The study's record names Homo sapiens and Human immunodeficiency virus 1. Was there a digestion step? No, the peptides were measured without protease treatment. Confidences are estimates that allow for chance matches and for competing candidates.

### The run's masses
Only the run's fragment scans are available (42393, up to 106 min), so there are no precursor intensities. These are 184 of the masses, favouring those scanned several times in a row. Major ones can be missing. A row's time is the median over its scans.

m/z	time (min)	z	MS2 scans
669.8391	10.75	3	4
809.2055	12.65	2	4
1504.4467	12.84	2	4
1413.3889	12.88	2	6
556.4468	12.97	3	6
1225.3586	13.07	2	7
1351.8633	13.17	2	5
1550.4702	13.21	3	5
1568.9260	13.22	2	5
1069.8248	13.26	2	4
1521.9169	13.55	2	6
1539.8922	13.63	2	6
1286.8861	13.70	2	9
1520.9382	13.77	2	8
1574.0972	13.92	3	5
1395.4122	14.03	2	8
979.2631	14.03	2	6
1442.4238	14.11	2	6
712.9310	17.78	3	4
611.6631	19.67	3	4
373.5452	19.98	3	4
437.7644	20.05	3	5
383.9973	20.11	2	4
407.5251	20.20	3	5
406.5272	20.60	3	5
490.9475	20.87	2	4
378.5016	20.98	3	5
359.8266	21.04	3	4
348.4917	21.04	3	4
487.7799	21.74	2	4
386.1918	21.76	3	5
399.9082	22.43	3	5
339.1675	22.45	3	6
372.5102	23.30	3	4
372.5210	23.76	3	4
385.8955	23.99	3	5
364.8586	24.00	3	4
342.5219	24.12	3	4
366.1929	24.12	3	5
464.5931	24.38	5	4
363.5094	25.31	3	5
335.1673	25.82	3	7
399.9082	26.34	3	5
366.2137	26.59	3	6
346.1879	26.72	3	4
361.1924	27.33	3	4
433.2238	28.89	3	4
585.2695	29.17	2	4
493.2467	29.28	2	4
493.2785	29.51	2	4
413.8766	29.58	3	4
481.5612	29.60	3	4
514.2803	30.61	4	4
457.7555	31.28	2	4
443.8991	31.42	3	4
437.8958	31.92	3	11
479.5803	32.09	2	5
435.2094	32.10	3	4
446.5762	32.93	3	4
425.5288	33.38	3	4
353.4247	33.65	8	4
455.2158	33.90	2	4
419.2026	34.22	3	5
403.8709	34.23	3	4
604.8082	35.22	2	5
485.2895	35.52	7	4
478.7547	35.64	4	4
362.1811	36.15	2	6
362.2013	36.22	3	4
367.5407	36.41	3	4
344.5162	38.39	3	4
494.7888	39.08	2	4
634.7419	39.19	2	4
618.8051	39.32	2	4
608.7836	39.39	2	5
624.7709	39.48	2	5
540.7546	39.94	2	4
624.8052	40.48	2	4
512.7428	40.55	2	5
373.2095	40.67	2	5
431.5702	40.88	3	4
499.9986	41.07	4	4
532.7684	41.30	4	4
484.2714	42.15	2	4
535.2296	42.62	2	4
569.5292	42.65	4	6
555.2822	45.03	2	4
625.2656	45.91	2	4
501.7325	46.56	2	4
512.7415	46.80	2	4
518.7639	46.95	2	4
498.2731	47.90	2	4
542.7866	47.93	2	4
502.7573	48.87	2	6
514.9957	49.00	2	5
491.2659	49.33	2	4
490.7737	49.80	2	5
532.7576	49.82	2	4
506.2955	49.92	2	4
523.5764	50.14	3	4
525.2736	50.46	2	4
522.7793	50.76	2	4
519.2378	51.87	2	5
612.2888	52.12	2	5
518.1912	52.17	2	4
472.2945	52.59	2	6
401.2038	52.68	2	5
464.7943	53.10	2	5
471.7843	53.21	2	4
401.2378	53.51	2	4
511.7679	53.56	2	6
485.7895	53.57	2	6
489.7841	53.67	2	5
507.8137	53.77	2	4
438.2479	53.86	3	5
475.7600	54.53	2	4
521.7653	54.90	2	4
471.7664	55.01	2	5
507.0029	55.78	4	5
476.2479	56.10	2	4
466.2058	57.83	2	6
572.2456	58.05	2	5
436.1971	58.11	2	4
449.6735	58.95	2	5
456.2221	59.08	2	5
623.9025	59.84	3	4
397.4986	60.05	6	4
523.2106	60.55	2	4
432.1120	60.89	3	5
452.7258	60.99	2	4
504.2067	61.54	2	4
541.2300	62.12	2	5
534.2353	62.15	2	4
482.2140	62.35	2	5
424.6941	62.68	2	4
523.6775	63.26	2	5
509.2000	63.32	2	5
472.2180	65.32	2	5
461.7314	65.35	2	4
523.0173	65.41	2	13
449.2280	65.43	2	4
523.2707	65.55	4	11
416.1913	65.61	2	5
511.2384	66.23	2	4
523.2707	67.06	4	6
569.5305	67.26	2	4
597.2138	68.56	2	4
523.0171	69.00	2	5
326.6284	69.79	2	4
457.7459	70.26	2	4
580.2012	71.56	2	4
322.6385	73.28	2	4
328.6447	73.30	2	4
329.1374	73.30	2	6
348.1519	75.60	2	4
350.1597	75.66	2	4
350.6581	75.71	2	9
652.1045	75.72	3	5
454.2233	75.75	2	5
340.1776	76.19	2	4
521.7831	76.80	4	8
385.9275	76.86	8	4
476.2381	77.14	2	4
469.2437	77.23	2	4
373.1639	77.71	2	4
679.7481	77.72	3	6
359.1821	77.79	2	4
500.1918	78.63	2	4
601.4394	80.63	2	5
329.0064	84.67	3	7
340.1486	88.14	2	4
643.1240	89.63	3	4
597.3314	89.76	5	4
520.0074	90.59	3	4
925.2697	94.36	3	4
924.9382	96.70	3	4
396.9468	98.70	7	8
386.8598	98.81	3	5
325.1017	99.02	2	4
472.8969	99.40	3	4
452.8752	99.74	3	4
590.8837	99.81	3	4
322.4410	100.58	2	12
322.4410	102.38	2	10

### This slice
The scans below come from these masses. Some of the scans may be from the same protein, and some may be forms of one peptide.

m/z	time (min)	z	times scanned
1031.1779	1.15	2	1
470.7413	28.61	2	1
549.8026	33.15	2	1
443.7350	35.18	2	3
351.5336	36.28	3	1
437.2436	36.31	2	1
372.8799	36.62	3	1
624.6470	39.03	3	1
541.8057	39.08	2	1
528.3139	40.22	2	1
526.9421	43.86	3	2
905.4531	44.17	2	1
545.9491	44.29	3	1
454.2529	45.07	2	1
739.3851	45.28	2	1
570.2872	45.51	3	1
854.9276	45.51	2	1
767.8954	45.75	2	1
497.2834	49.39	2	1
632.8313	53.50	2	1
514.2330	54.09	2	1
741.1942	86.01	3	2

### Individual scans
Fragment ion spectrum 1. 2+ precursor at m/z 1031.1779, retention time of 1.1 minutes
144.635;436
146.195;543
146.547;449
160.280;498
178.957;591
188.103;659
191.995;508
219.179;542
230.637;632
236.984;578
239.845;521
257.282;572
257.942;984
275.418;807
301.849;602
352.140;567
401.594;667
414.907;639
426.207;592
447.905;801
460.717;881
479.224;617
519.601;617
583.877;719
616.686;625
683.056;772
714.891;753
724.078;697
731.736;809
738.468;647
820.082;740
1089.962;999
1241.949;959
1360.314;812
Top candidate: no peptide assigned

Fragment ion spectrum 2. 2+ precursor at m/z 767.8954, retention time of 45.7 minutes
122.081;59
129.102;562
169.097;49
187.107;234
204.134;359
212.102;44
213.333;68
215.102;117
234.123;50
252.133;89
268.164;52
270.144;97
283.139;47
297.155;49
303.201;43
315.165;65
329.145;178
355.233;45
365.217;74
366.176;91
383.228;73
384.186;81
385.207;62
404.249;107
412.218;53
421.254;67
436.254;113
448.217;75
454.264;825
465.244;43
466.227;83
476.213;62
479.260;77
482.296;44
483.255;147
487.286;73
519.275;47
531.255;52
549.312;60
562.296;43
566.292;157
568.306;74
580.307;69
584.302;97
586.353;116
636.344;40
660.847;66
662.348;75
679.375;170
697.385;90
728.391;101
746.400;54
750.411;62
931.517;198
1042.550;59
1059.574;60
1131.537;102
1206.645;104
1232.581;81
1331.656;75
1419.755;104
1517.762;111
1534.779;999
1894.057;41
Top candidate: DVNFQGKNLDTVKG
Assignment confidence: confident
Other contenders: nothing close
Protein: Plexin-B2 (PLXNB2, O15031)
Peaks accounted for: 204.134 y2, 303.201 y3, 404.249 y4, 519.275 y5, 746.400 y7, 931.517 y9, 1059.574 y10, 1206.645 y11, 660.847 y12++, 1419.755 y13, 215.102 b2, 329.145 b3, 476.213 b4, 1131.537 b10, 1232.581 b11, 1331.656 b12, 728.391 y7-H2O, 1042.550 y10-NH3, 187.107 a2, 448.217 a4, 1534.779 prec

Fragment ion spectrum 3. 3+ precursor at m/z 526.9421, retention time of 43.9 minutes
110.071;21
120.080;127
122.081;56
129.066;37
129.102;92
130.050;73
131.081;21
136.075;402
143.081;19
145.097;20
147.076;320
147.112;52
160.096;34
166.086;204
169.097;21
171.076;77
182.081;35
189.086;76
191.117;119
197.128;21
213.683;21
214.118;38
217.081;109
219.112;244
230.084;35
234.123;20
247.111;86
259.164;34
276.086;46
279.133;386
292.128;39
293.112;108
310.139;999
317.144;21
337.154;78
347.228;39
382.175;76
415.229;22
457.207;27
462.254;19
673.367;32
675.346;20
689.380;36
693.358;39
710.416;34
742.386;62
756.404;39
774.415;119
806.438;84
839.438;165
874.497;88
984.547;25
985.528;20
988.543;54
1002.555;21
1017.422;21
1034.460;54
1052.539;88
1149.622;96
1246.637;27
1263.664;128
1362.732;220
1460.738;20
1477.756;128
Top candidate: TDVNFQGKNLDTVK
Assignment confidence: confident
Other contenders: nothing close
Protein: Plexin-B2 (PLXNB2, O15031)
Peaks accounted for: 147.112 y1, 347.228 y3, 462.254 y4, 689.380 y6, 874.497 y8, 1002.555 y9, 1149.622 y10, 1263.664 y11, 1362.732 y12, 1477.756 y13, 217.081 b2, 129.102 y1-H2O, 984.547 y9-H2O, 985.528 y9-NH3, 1246.637 y11-NH3, 1460.738 y13-NH3, 189.086 a2, 120.080 Imm-F

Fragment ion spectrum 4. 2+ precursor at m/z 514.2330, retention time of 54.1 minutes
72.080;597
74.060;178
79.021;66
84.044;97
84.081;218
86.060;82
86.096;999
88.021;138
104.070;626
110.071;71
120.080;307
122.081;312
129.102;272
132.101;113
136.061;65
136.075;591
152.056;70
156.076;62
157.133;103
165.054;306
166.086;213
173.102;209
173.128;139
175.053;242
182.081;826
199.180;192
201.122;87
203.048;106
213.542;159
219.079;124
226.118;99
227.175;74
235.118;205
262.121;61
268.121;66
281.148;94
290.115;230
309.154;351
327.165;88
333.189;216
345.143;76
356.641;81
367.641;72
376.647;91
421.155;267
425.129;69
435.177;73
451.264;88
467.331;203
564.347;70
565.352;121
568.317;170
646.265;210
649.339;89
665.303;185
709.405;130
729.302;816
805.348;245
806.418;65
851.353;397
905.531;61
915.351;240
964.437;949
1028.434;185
Top candidate: M[Oxidation]AAMPQTVY
Assignment confidence: confident
Other contenders: nothing close
Protein: Stromal membrane-associated protein 2 (SMAP2, Q8WU79)
Peaks accounted for: 182.081 y1, 281.148 y2, 219.079 b2, 290.115 b3, 421.155 b4, 646.265 b6, 226.118 b3-CH4SO, 729.302 b7-H2O, 262.121 a3, 309.154 int(PQT-H2O), 327.165 int(PQT), 72.080 Imm-V, 74.060 Imm-T, 84.044 Imm-Q-NH3, 136.075 Imm-Y

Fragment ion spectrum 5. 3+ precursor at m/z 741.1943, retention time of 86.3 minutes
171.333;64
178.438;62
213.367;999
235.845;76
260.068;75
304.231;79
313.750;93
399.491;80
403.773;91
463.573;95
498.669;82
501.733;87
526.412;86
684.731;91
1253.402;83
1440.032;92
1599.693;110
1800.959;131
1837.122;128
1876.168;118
Top candidate: no reliable match

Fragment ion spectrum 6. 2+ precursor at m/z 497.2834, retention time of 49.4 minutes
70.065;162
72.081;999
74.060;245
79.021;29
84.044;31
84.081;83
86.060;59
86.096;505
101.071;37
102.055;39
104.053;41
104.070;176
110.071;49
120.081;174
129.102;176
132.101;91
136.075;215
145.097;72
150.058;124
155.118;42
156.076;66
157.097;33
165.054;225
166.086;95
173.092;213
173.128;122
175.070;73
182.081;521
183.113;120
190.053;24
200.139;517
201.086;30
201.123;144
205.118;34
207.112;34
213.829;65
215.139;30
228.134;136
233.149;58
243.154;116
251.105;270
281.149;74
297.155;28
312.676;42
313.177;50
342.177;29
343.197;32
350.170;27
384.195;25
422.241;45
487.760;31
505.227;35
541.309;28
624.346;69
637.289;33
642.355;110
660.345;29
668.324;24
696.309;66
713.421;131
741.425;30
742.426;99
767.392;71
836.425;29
Top candidate: KATVIAEVY
Assignment confidence: leaning
Other contenders: nothing close
Protein: Probable protein phosphatase 1N (PPM1N, Q8N819), if the peptide is right
Peaks accounted for: 182.081 y1, 281.149 y2, 200.139 b2, 713.421 b7, 183.113 b2-NH3, 145.097 int(AT-CO), 173.092 int(AT), 173.128 int(TV-CO), 201.086 int(AE), 201.123 int(TV), 72.081 Imm-V, 74.060 Imm-T, 84.044 Imm-E-H2O, 84.081 Imm-K-NH3, 86.096 Imm-L/I, 102.055 Imm-E, 136.075 Imm-Y

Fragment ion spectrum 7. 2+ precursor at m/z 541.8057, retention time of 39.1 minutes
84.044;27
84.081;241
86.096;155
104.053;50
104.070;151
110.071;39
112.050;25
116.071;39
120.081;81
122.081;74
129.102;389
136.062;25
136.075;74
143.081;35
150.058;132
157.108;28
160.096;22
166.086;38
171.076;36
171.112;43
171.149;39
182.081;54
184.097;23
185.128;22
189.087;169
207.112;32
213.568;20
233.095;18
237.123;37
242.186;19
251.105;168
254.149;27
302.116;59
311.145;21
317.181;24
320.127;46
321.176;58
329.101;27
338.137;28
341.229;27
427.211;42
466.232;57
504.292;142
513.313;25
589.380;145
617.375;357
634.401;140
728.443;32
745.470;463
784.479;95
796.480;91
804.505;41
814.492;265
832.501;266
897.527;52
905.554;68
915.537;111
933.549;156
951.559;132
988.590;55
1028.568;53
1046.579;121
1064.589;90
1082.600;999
Top candidate: RALYIKSTM
Assignment confidence: confident
Other contenders: nothing close
Protein: Large ribosomal subunit protein uL1 (RPL10A, P62906)
Peaks accounted for: 150.058 y1, 251.105 y2, 338.137 y3, 466.232 y4, 341.229 b3, 504.292 b4, 617.375 b5, 745.470 b6, 832.501 b7, 933.549 b8, 233.095 y2-H2O, 320.127 y3-H2O, 728.443 b6-NH3, 814.492 b7-H2O, 915.537 b8-H2O, 589.380 a5, 804.505 a7, 905.554 a8, 1082.600 prec, 317.181 int(KST), 84.081 Imm-K-NH3, 86.096 Imm-L/I, 104.053 Imm-M, 136.075 Imm-Y

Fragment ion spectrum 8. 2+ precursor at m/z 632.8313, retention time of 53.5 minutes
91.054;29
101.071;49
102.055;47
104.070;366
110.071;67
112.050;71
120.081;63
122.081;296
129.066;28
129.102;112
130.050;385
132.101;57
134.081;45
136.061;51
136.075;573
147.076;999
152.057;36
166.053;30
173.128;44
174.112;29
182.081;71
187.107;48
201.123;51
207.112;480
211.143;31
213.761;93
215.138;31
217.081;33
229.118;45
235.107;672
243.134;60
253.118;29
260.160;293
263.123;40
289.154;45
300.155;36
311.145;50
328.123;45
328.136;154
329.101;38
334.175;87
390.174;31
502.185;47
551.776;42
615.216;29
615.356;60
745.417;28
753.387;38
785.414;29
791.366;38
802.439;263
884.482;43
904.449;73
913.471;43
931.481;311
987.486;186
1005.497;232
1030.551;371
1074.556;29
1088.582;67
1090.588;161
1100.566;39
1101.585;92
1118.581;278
Top candidate: YAVEGRDLTLQ
Assignment confidence: confident
Other contenders: nothing close
Protein: Translocon-associated protein subunit beta (SSR2, P43308)
Peaks accounted for: 147.076 y1, 260.160 y2, 745.417 y6, 802.439 y7, 931.481 y8, 1030.551 y9, 1101.585 y10, 235.107 b2, 334.175 b3, 791.366 b7, 904.449 b8, 1005.497 b9, 1118.581 b10, 129.066 y1-H2O, 130.050 y1-NH3, 243.134 y2-NH3, 785.414 y7-NH3, 913.471 y8-H2O, 987.486 b9-H2O, 1100.566 b10-H2O, 207.112 a2, 1090.588 a10, 201.123 int(VE-CO), 215.138 int(LT), 229.118 int(VE), 300.155 int(AVE), 101.071 Imm-Q, 102.055 Imm-E, 136.075 Imm-Y

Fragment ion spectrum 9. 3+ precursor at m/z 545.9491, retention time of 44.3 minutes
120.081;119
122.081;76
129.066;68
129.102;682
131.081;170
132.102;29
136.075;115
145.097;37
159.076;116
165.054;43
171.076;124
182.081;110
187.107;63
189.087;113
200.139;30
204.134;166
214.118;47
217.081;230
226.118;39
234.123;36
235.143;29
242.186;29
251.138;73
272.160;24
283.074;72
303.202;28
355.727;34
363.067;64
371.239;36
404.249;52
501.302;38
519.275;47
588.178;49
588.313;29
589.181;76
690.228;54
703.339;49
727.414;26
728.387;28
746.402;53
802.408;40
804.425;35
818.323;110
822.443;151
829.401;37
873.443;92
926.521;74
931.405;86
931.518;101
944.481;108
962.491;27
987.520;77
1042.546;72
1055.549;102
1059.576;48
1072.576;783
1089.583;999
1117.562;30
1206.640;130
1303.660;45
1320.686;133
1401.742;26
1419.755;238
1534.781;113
Compared with scan 3, this peptide measures about 57.02 Da heavier. Recurring here: that scan's b2. Moved by the same mass: that scan's y1 to 204.134 (y2 here), y3 to 404.249 (y4 here), y4 to 519.275 (y5 here), y6 to 746.402 (y7 here), y8 to 931.518 (y9 here).
Top candidate: TDVNFQGKNLDTVKG
Assignment confidence: confident
Other contenders: nothing close
Protein: Plexin-B2 (PLXNB2, O15031)
Peaks accounted for: 204.134 y2, 303.202 y3, 404.249 y4, 519.275 y5, 746.402 y7, 931.518 y9, 1059.576 y10, 1206.640 y11, 1320.686 y12, 1419.755 y13, 1534.781 y14, 217.081 b2, 1117.562 b10, 187.107 y2-NH3, 251.138 y5-H2O++, 728.387 y7-H2O, 1042.546 y10-NH3, 1303.660 y12-NH3, 1401.742 y13-H2O, 189.087 a2, 120.081 Imm-F

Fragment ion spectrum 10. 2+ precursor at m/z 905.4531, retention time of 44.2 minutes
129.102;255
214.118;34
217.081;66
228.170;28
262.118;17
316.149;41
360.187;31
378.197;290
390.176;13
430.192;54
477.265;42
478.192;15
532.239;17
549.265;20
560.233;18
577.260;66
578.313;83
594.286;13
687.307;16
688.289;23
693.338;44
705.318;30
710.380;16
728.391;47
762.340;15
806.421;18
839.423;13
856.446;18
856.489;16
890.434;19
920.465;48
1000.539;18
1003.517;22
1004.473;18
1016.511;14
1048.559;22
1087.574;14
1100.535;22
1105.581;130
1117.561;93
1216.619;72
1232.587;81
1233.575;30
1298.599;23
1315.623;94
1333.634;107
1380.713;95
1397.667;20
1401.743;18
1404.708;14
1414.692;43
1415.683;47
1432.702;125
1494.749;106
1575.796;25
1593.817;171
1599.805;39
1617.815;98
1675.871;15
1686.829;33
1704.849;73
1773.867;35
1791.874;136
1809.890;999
Against scan 9, the neutral mass is about 174.07 Da heavier. The peaks in common include that scan's b2 and b10. Moved by the same mass: that scan's y2 to 378.197 (y4 here), y3 to 477.265 (y5 here), y4 to 578.313 (y6 here), y5 to 693.338 (y7 here), y7 to 920.465 (y9 here).
Top candidate: TDVNFQGKNLDTVKGSS
Assignment confidence: confident
Other contenders: nothing close
Protein: Plexin-B2 (PLXNB2, O15031)
Peaks accounted for: 378.197 y4, 477.265 y5, 578.313 y6, 693.338 y7, 806.421 y8, 920.465 y9, 1048.559 y10, 1105.581 y11, 1380.713 y13, 1494.749 y14, 1593.817 y15, 217.081 b2, 316.149 b3, 430.192 b4, 577.260 b5, 705.318 b6, 762.340 b7, 890.434 b8, 1004.473 b9, 1117.561 b10, 1232.587 b11, 1333.634 b12, 1432.702 b13, 1617.815 b15, 1704.849 b16, 360.187 y4-H2O, 1087.574 y11-H2O, 1216.619 y12-NH3, 1575.796 y15-H2O, 560.233 b5-NH3, 687.307 b6-H2O, 688.289 b6-NH3, 1100.535 b10-NH3, 1315.623 b12-H2O, 1414.692 b13-H2O, 1415.683 b13-NH3, 1599.805 b15-H2O, 1686.829 b16-H2O, 549.265 a5, 1404.708 a13, 1809.890 prec, 214.118 int(VN), 228.170 int(VK), 262.118 int(NF), 390.176 int(NFQ)

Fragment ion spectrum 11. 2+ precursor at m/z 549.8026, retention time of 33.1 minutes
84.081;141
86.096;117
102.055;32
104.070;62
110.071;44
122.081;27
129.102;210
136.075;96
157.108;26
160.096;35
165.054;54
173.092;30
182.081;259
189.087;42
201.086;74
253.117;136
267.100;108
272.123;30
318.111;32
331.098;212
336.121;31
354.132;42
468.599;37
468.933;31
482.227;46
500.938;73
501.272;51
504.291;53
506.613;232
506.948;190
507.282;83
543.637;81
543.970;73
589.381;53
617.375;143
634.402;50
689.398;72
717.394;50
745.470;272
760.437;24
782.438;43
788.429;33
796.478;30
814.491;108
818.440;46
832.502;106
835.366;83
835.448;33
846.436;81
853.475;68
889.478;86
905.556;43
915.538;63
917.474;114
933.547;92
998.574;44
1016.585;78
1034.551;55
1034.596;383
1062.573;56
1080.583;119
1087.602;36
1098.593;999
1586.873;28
Against scan 7, this peptide measures about 15.99 Da heavier. Shared peaks include scan 7's b4, b5, b6, b7 and b8. Shifted by that mass: that scan's y2 to 267.100, y3 to 354.132, y4 to 482.227.
Top candidate: RALYIKSTM[Oxidation]
Assignment confidence: confident
Other contenders: nothing close
Protein: Large ribosomal subunit protein uL1 (RPL10A, P62906)
Peaks accounted for: 267.100 y2, 354.132 y3, 482.227 y4, 504.291 b4, 617.375 b5, 745.470 b6, 832.502 b7, 933.547 b8, 102.055 y1-CH4SO, 336.121 y3-H2O, 814.491 b7-H2O, 915.538 b8-H2O, 589.381 a5, 905.556 a8, 1098.593 prec, 84.081 Imm-K-NH3, 86.096 Imm-L/I, 136.075 Imm-Y

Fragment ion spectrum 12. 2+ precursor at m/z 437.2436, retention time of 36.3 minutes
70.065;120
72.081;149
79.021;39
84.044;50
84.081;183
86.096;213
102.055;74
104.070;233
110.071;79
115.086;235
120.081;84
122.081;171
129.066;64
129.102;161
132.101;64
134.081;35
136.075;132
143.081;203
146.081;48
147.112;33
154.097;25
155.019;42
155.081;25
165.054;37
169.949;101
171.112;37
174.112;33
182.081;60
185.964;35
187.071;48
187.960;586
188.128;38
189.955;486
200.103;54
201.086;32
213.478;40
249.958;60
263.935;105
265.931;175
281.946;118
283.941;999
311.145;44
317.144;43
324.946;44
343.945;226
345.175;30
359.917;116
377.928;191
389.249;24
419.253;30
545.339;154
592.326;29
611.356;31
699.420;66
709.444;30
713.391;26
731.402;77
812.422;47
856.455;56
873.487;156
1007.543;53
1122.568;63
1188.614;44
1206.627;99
Top candidate: AAGEGVRTL
Assignment confidence: confident
Other contenders: nothing close
Protein: CapZ-interacting protein (RCSD1, Q6JBY9)
Peaks accounted for: 132.101 y1, 389.249 y3, 545.339 y5, 731.402 y7, 143.081 b2, 200.103 b3, 713.391 y7-H2O, 115.086 a2, 72.081 Imm-V, 84.044 Imm-E-H2O, 86.096 Imm-L/I, 102.055 Imm-E

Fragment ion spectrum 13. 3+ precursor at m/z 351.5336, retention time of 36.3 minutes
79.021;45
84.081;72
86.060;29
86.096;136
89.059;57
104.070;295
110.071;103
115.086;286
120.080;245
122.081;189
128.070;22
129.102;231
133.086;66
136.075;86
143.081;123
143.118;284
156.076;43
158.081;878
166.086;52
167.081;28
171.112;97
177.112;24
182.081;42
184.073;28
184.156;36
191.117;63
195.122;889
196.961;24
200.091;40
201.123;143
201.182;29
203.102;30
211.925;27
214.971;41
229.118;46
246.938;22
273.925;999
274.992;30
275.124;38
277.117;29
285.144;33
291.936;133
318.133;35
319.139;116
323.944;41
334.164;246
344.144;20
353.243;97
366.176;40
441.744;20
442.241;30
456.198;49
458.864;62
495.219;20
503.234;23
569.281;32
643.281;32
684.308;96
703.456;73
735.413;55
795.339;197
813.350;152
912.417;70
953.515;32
Top candidate: VAFKNAKQF
Assignment confidence: fairly confident
Other contenders: nothing close
Protein: Gamma-soluble NSF attachment protein (NAPG, Q99747)
Peaks accounted for: 166.086 y1, 735.413 y6, 441.744 y7++, 953.515 y8, 171.112 b2, 277.117 y2-NH3, 143.118 a2, 84.081 Imm-K-NH3, 120.080 Imm-F

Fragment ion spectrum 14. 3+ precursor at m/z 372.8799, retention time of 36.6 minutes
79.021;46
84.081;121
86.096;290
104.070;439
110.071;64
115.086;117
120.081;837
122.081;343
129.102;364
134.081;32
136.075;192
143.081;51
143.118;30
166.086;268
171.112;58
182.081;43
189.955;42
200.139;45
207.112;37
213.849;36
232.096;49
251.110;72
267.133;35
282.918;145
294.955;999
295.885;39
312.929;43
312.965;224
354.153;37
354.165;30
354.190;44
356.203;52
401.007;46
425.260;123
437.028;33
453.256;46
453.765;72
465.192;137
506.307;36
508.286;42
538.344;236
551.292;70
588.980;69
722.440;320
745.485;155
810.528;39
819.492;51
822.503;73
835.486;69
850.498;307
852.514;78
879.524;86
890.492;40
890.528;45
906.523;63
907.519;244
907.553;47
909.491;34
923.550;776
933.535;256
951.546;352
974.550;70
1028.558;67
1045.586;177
Top candidate: AARGPLRQTF
Assignment confidence: confident
Other contenders: nothing close
Protein: Mitochondrial inner membrane protein OXA1L (OXA1L, Q15070)
Peaks accounted for: 166.086 y1, 267.133 y2, 551.292 y4, 974.550 y8, 1045.586 y9, 143.081 b2, 356.203 b4, 453.256 b5, 722.440 b7, 850.498 b8, 951.546 b9, 1028.558 y9-NH3, 933.535 b9-H2O, 115.086 a2, 425.260 a5, 822.503 a8, 923.550 a9, 86.096 Imm-L/I, 120.081 Imm-F

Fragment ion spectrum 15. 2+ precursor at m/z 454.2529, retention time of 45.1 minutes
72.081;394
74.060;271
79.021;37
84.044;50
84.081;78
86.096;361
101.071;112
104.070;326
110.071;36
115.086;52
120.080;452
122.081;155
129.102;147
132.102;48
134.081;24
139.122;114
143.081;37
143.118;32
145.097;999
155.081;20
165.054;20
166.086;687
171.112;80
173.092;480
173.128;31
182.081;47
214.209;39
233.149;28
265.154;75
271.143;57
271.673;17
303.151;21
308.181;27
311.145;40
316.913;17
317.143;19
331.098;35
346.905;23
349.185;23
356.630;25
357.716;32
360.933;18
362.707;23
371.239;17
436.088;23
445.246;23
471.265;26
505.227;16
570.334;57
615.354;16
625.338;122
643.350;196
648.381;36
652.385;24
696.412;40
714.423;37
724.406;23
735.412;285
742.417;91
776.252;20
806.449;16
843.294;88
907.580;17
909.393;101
Top candidate: TASGRVAVF
Assignment confidence: confident
Other contenders: nothing close
Protein: Tectonin beta-propeller repeat-containing protein 2 (TECPR2, O15040)
Peaks accounted for: 166.086 y1, 265.154 y2, 648.381 y6, 735.412 y7, 806.449 y8, 173.092 b2, 317.143 b4, 643.350 b7, 742.417 b8, 155.081 b2-H2O, 625.338 b7-H2O, 724.406 b8-H2O, 362.707 b8-H2O++, 74.060 a1, 145.097 a2, 615.354 a7, 714.423 a8, 445.246 prec-H2O++, 143.118 int(VA-CO), 171.112 int(VA), 72.081 Imm-V, 120.080 Imm-F

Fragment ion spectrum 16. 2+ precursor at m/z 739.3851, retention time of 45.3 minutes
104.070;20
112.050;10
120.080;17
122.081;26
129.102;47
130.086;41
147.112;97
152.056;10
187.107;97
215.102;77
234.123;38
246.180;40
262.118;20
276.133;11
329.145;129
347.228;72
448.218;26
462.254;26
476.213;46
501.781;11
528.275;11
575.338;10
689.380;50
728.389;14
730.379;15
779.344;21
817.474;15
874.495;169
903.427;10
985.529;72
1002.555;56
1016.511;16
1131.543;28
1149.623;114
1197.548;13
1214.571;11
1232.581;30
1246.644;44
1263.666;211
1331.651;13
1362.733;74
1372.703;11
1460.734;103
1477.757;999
Against scan 2, the neutral mass is about 57.02 Da lighter. Recurring here: scan 2's b2, b3, b4, b10, b11 and b12. Moved by the same mass: scan 2's y2 to 147.112 (y1 here), y3 to 246.180 (y2 here), y4 to 347.228 (y3 here), y5 to 462.254 (y4 here), y7 to 689.380 (y6 here).
Top candidate: DVNFQGKNLDTVK
Assignment confidence: confident
Other contenders: nothing close
Protein: Plexin-B2 (PLXNB2, O15031)
Peaks accounted for: 147.112 y1, 246.180 y2, 347.228 y3, 462.254 y4, 575.338 y5, 689.380 y6, 817.474 y7, 874.495 y8, 1002.555 y9, 501.781 y9++, 1149.623 y10, 1263.666 y11, 1362.733 y12, 215.102 b2, 329.145 b3, 476.213 b4, 903.427 b8, 1016.511 b9, 1131.543 b10, 1232.581 b11, 1331.651 b12, 129.102 y1-H2O, 130.086 y1-NH3, 985.529 y9-NH3, 1246.644 y11-NH3, 1214.571 b11-H2O, 187.107 a2, 448.218 a4, 730.379 prec-H2O++, 1477.757 prec, 234.123 int(NF-CO), 262.118 int(NF), 276.133 int(FQ), 120.080 Imm-F

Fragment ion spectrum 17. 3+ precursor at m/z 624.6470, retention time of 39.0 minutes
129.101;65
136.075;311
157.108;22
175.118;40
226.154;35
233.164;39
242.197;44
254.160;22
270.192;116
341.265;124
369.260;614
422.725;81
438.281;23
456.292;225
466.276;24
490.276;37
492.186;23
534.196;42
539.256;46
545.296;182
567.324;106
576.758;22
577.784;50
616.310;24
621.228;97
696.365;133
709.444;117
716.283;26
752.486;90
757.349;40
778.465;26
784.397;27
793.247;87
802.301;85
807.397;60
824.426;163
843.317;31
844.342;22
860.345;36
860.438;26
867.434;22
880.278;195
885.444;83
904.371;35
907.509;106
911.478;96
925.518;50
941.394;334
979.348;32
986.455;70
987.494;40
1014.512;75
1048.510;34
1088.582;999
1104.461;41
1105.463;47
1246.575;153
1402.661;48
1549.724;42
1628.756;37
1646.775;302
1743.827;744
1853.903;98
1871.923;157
Top candidate: KPPFEANTYQETYKR
Assignment confidence: confident
Other contenders: nothing close
Protein: Aurora kinase A (AURKA, O14965)
Peaks accounted for: 175.118 y1, 466.276 y3, 567.324 y4, 696.365 y5, 824.426 y6, 987.494 y7, 1402.661 y11, 1549.724 y12, 1646.775 y13, 1743.827 y14, 226.154 b2, 784.397 b7, 885.444 b8, 1048.510 b9, 157.108 y1-H2O, 807.397 y6-NH3, 1628.756 y13-H2O, 867.434 b8-H2O, 1871.923 prec, 136.075 Imm-Y

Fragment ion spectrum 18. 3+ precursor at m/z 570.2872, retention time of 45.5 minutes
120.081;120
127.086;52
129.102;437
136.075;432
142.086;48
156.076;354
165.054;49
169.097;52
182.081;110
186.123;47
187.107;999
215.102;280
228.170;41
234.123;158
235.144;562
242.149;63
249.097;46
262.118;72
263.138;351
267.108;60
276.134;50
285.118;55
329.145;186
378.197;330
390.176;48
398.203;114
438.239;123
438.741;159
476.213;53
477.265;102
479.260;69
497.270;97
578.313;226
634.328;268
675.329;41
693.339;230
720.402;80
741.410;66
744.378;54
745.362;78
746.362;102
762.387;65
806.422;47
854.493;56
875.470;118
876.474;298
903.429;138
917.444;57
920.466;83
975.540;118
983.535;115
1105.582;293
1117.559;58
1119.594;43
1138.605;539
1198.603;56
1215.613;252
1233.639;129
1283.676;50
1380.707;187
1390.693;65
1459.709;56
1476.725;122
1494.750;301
Relative to scan 10, the neutral mass is about 101.05 Da lighter. Recurring here: that scan's y5, y6, y7, y8, y9, y11, y13 and y14. Moved by the same mass: that scan's b3 to 215.102 (b2 here), b4 to 329.145 (b3 here), b5 to 476.213 (b4 here), b9 to 903.429 (b8 here).
Top candidate: DVNFQGKNLDTVKGSS
Assignment confidence: confident
Other contenders: nothing close
Protein: Plexin-B2 (PLXNB2, O15031)
Peaks accounted for: 378.197 y4, 477.265 y5, 578.313 y6, 693.339 y7, 806.422 y8, 920.466 y9, 1105.582 y11, 1233.639 y12, 1380.707 y13, 1494.750 y14, 215.102 b2, 329.145 b3, 476.213 b4, 903.429 b8, 675.329 y7-H2O, 187.107 a2, 186.123 int(GK), 228.170 int(VK), 234.123 int(NF-CO), 262.118 int(NF), 276.134 int(FQ), 390.176 int(NFQ), 120.081 Imm-F

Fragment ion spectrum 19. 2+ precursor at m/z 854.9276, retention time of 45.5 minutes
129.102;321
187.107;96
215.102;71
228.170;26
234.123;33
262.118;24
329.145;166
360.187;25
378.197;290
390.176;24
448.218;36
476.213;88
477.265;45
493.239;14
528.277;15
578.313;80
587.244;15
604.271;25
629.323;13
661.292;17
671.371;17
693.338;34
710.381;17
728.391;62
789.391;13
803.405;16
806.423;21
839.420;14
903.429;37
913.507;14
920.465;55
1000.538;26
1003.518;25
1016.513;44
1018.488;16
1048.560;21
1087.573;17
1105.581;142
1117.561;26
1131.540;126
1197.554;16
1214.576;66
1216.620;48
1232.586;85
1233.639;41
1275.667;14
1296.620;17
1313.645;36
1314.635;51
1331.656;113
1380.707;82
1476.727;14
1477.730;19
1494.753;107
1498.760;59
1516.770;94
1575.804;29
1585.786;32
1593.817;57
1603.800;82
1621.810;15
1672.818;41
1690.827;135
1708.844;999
Same neutral mass as scan 18, at another charge and at about the same time. Shared peaks include that scan's y6, y7, y8, y9, y11, y12, y13 and y14.
Top candidate: DVNFQGKNLDTVKGSS
Assignment confidence: confident
Other contenders: nothing close
Protein: Plexin-B2 (PLXNB2, O15031)
Peaks accounted for: 378.197 y4, 477.265 y5, 578.313 y6, 693.338 y7, 806.423 y8, 920.465 y9, 1048.560 y10, 1105.581 y11, 1233.639 y12, 1380.707 y13, 1494.753 y14, 1593.817 y15, 215.102 b2, 329.145 b3, 476.213 b4, 604.271 b5, 661.292 b6, 789.391 b7, 903.429 b8, 1016.513 b9, 1131.540 b10, 1232.586 b11, 1331.656 b12, 1516.770 b14, 1603.800 b15, 360.187 y4-H2O, 1087.573 y11-H2O, 1216.620 y12-NH3, 1476.727 y14-H2O, 1477.730 y14-NH3, 1575.804 y15-H2O, 587.244 b5-NH3, 1214.576 b11-H2O, 1313.645 b12-H2O, 1314.635 b12-NH3, 1498.760 b14-H2O, 1585.786 b15-H2O, 187.107 a2, 448.218 a4, 1708.844 prec, 228.170 int(VK), 234.123 int(NF-CO), 262.118 int(NF), 390.176 int(NFQ)

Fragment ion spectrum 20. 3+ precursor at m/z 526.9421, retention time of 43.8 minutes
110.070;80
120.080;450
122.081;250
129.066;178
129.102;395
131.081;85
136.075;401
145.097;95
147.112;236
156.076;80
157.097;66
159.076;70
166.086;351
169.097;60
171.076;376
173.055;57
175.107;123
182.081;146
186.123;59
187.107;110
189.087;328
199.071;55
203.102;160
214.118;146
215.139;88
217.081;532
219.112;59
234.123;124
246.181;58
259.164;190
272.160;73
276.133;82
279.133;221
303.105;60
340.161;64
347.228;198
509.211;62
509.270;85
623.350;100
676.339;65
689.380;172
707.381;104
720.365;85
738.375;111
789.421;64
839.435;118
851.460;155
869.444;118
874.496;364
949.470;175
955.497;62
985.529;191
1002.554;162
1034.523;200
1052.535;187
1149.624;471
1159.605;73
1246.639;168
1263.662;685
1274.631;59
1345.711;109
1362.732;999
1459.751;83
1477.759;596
Same precursor as scan 3 and at about the same time. Recurring here: scan 3's y3, y6, y8, y9, y10, y11, y12 and y13.
Top candidate: TDVNFQGKNLDTVK
Assignment confidence: confident
Other contenders: nothing close
Protein: Plexin-B2 (PLXNB2, O15031)
Peaks accounted for: 147.112 y1, 246.181 y2, 347.228 y3, 689.380 y6, 874.496 y8, 1002.554 y9, 1149.624 y10, 1263.662 y11, 1362.732 y12, 1477.759 y13, 217.081 b2, 129.102 y1-H2O, 985.529 y9-NH3, 1246.639 y11-NH3, 1345.711 y12-NH3, 1459.751 y13-H2O, 199.071 b2-H2O, 189.087 a2, 186.123 int(GK), 214.118 int(VN), 276.133 int(FQ), 120.080 Imm-F

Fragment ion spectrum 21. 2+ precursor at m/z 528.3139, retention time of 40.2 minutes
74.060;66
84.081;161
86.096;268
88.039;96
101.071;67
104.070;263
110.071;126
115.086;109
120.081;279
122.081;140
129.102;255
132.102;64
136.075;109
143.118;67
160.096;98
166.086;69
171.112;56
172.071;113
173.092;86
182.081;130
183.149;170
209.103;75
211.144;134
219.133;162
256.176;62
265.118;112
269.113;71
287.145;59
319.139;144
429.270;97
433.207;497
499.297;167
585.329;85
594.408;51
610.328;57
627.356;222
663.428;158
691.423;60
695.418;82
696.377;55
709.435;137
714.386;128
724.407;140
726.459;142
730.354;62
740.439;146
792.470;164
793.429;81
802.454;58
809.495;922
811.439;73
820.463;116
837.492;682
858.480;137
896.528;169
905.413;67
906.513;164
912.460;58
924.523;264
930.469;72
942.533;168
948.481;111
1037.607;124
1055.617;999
Top candidate: RVKDQPLSL
Assignment confidence: confident
Other contenders: nothing close
Protein: 3'-5' RNA nuclease TATDN2 (TATDN2, Q93075)
Peaks accounted for: 132.102 y1, 219.133 y2, 429.270 y4, 256.176 b2, 499.297 b4, 627.356 b5, 724.407 b6, 837.492 b7, 924.523 b8, 610.328 b5-NH3, 820.463 b7-NH3, 906.513 b8-H2O, 809.495 a7, 896.528 a8, 1055.617 prec, 84.081 Imm-K-NH3, 86.096 Imm-L/I, 88.039 Imm-D, 101.071 Imm-Q

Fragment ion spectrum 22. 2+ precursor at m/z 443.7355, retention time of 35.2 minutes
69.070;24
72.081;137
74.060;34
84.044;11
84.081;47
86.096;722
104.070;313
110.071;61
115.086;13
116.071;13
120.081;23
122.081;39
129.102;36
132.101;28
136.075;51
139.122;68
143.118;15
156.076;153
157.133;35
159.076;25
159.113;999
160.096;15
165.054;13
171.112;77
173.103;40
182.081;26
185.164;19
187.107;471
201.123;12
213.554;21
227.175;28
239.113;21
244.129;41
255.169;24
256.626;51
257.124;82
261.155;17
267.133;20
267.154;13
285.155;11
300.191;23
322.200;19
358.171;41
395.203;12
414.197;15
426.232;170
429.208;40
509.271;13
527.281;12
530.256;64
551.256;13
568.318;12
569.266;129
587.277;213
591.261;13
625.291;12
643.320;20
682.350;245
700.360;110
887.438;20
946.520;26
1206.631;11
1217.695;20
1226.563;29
Top candidate: SVIGTATTH
Assignment confidence: confident
Other contenders: nothing close
Protein: MMS19 nucleotide excision repair protein homolog (MMS19, Q96T76)
Peaks accounted for: 156.076 y1, 257.124 y2, 358.171 y3, 429.208 y4, 530.256 y5, 587.277 y6, 700.360 y7, 187.107 b2, 300.191 b3, 239.113 y2-H2O, 256.626 y5-H2O++, 569.266 y6-H2O, 682.350 y7-H2O, 159.113 a2, 143.118 int(IG-CO), 159.076 int(GT), 171.112 int(IG), 72.081 Imm-V, 74.060 Imm-T, 86.096 Imm-L/I, 110.071 Imm-H

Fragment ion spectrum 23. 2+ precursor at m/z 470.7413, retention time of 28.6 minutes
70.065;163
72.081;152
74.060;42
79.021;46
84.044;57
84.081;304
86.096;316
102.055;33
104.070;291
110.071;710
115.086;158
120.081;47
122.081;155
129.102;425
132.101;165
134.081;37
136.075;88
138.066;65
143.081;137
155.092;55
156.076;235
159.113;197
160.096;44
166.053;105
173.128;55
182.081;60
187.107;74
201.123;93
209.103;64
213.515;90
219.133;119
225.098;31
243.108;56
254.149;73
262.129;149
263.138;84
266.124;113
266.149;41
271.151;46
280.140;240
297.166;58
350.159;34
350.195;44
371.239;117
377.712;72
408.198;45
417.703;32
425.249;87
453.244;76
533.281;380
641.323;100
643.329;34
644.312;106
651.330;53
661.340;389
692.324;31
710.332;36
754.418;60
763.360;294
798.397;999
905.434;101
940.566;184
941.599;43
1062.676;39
Top candidate: AAHQGGRPF
Assignment confidence: confident
Other contenders: nothing close
Protein: Zinc finger protein 865 (ZNF865, P0CJ78)
Peaks accounted for: 263.138 y2, 533.281 y5, 661.340 y6, 798.397 y7, 143.081 b2, 280.140 b3, 408.198 b4, 644.312 y6-NH3, 262.129 b3-H2O, 115.086 a2, 209.103 int(AH), 243.108 int(QGG), 266.124 int(HQ), 271.151 int(GGR), 70.065 Imm-P, 84.044 Imm-Q-NH3, 110.071 Imm-H, 120.081 Imm-F

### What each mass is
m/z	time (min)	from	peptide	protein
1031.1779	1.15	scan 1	unassigned	-
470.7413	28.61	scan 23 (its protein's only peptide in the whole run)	AAHQGGRPF	ZNF865 (rests on one peptide)
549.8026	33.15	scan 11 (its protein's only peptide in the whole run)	RALYIKSTM[Oxidation]	RPL10A (rests on one peptide)
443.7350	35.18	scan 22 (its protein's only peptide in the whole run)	SVIGTATTH	MMS19 (rests on one peptide)
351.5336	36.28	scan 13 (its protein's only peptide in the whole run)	VAFKNAKQF	NAPG (rests on one peptide)
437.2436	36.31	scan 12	AAGEGVRTL	RCSD1
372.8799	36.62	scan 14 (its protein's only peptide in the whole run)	AARGPLRQTF	OXA1L (rests on one peptide)
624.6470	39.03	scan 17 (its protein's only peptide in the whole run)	KPPFEANTYQETYKR	AURKA (rests on one peptide)
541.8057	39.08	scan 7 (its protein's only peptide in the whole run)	RALYIKSTM	RPL10A (rests on one peptide)
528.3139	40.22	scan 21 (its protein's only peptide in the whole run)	RVKDQPLSL	TATDN2 (rests on one peptide)
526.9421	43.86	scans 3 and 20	TDVNFQGKNLDTVK	PLXNB2
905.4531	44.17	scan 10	TDVNFQGKNLDTVKGSS	PLXNB2
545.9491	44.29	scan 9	TDVNFQGKNLDTVKG	PLXNB2
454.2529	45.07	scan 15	TASGRVAVF	TECPR2
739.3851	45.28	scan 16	DVNFQGKNLDTVK	PLXNB2
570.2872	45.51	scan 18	DVNFQGKNLDTVKGSS	PLXNB2
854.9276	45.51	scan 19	DVNFQGKNLDTVKGSS	PLXNB2
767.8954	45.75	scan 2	DVNFQGKNLDTVKG	PLXNB2
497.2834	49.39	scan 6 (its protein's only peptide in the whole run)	KATVIAEVY (uncertain)	PPM1N, if the peptide is right (rests on one peptide)
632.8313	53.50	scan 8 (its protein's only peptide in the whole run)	YAVEGRDLTLQ	SSR2 (rests on one peptide)
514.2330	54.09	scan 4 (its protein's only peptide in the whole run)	M[Oxidation]AAMPQTVY	SMAP2 (rests on one peptide)
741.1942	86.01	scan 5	unassigned	-

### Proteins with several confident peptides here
- Scans 2, 3, 9, 10, 16, 18, 19 and 20: 6 peptides of Plexin-B2 (PLXNB2, O15031). These scans cover residues 683-699 of its 1838 residues.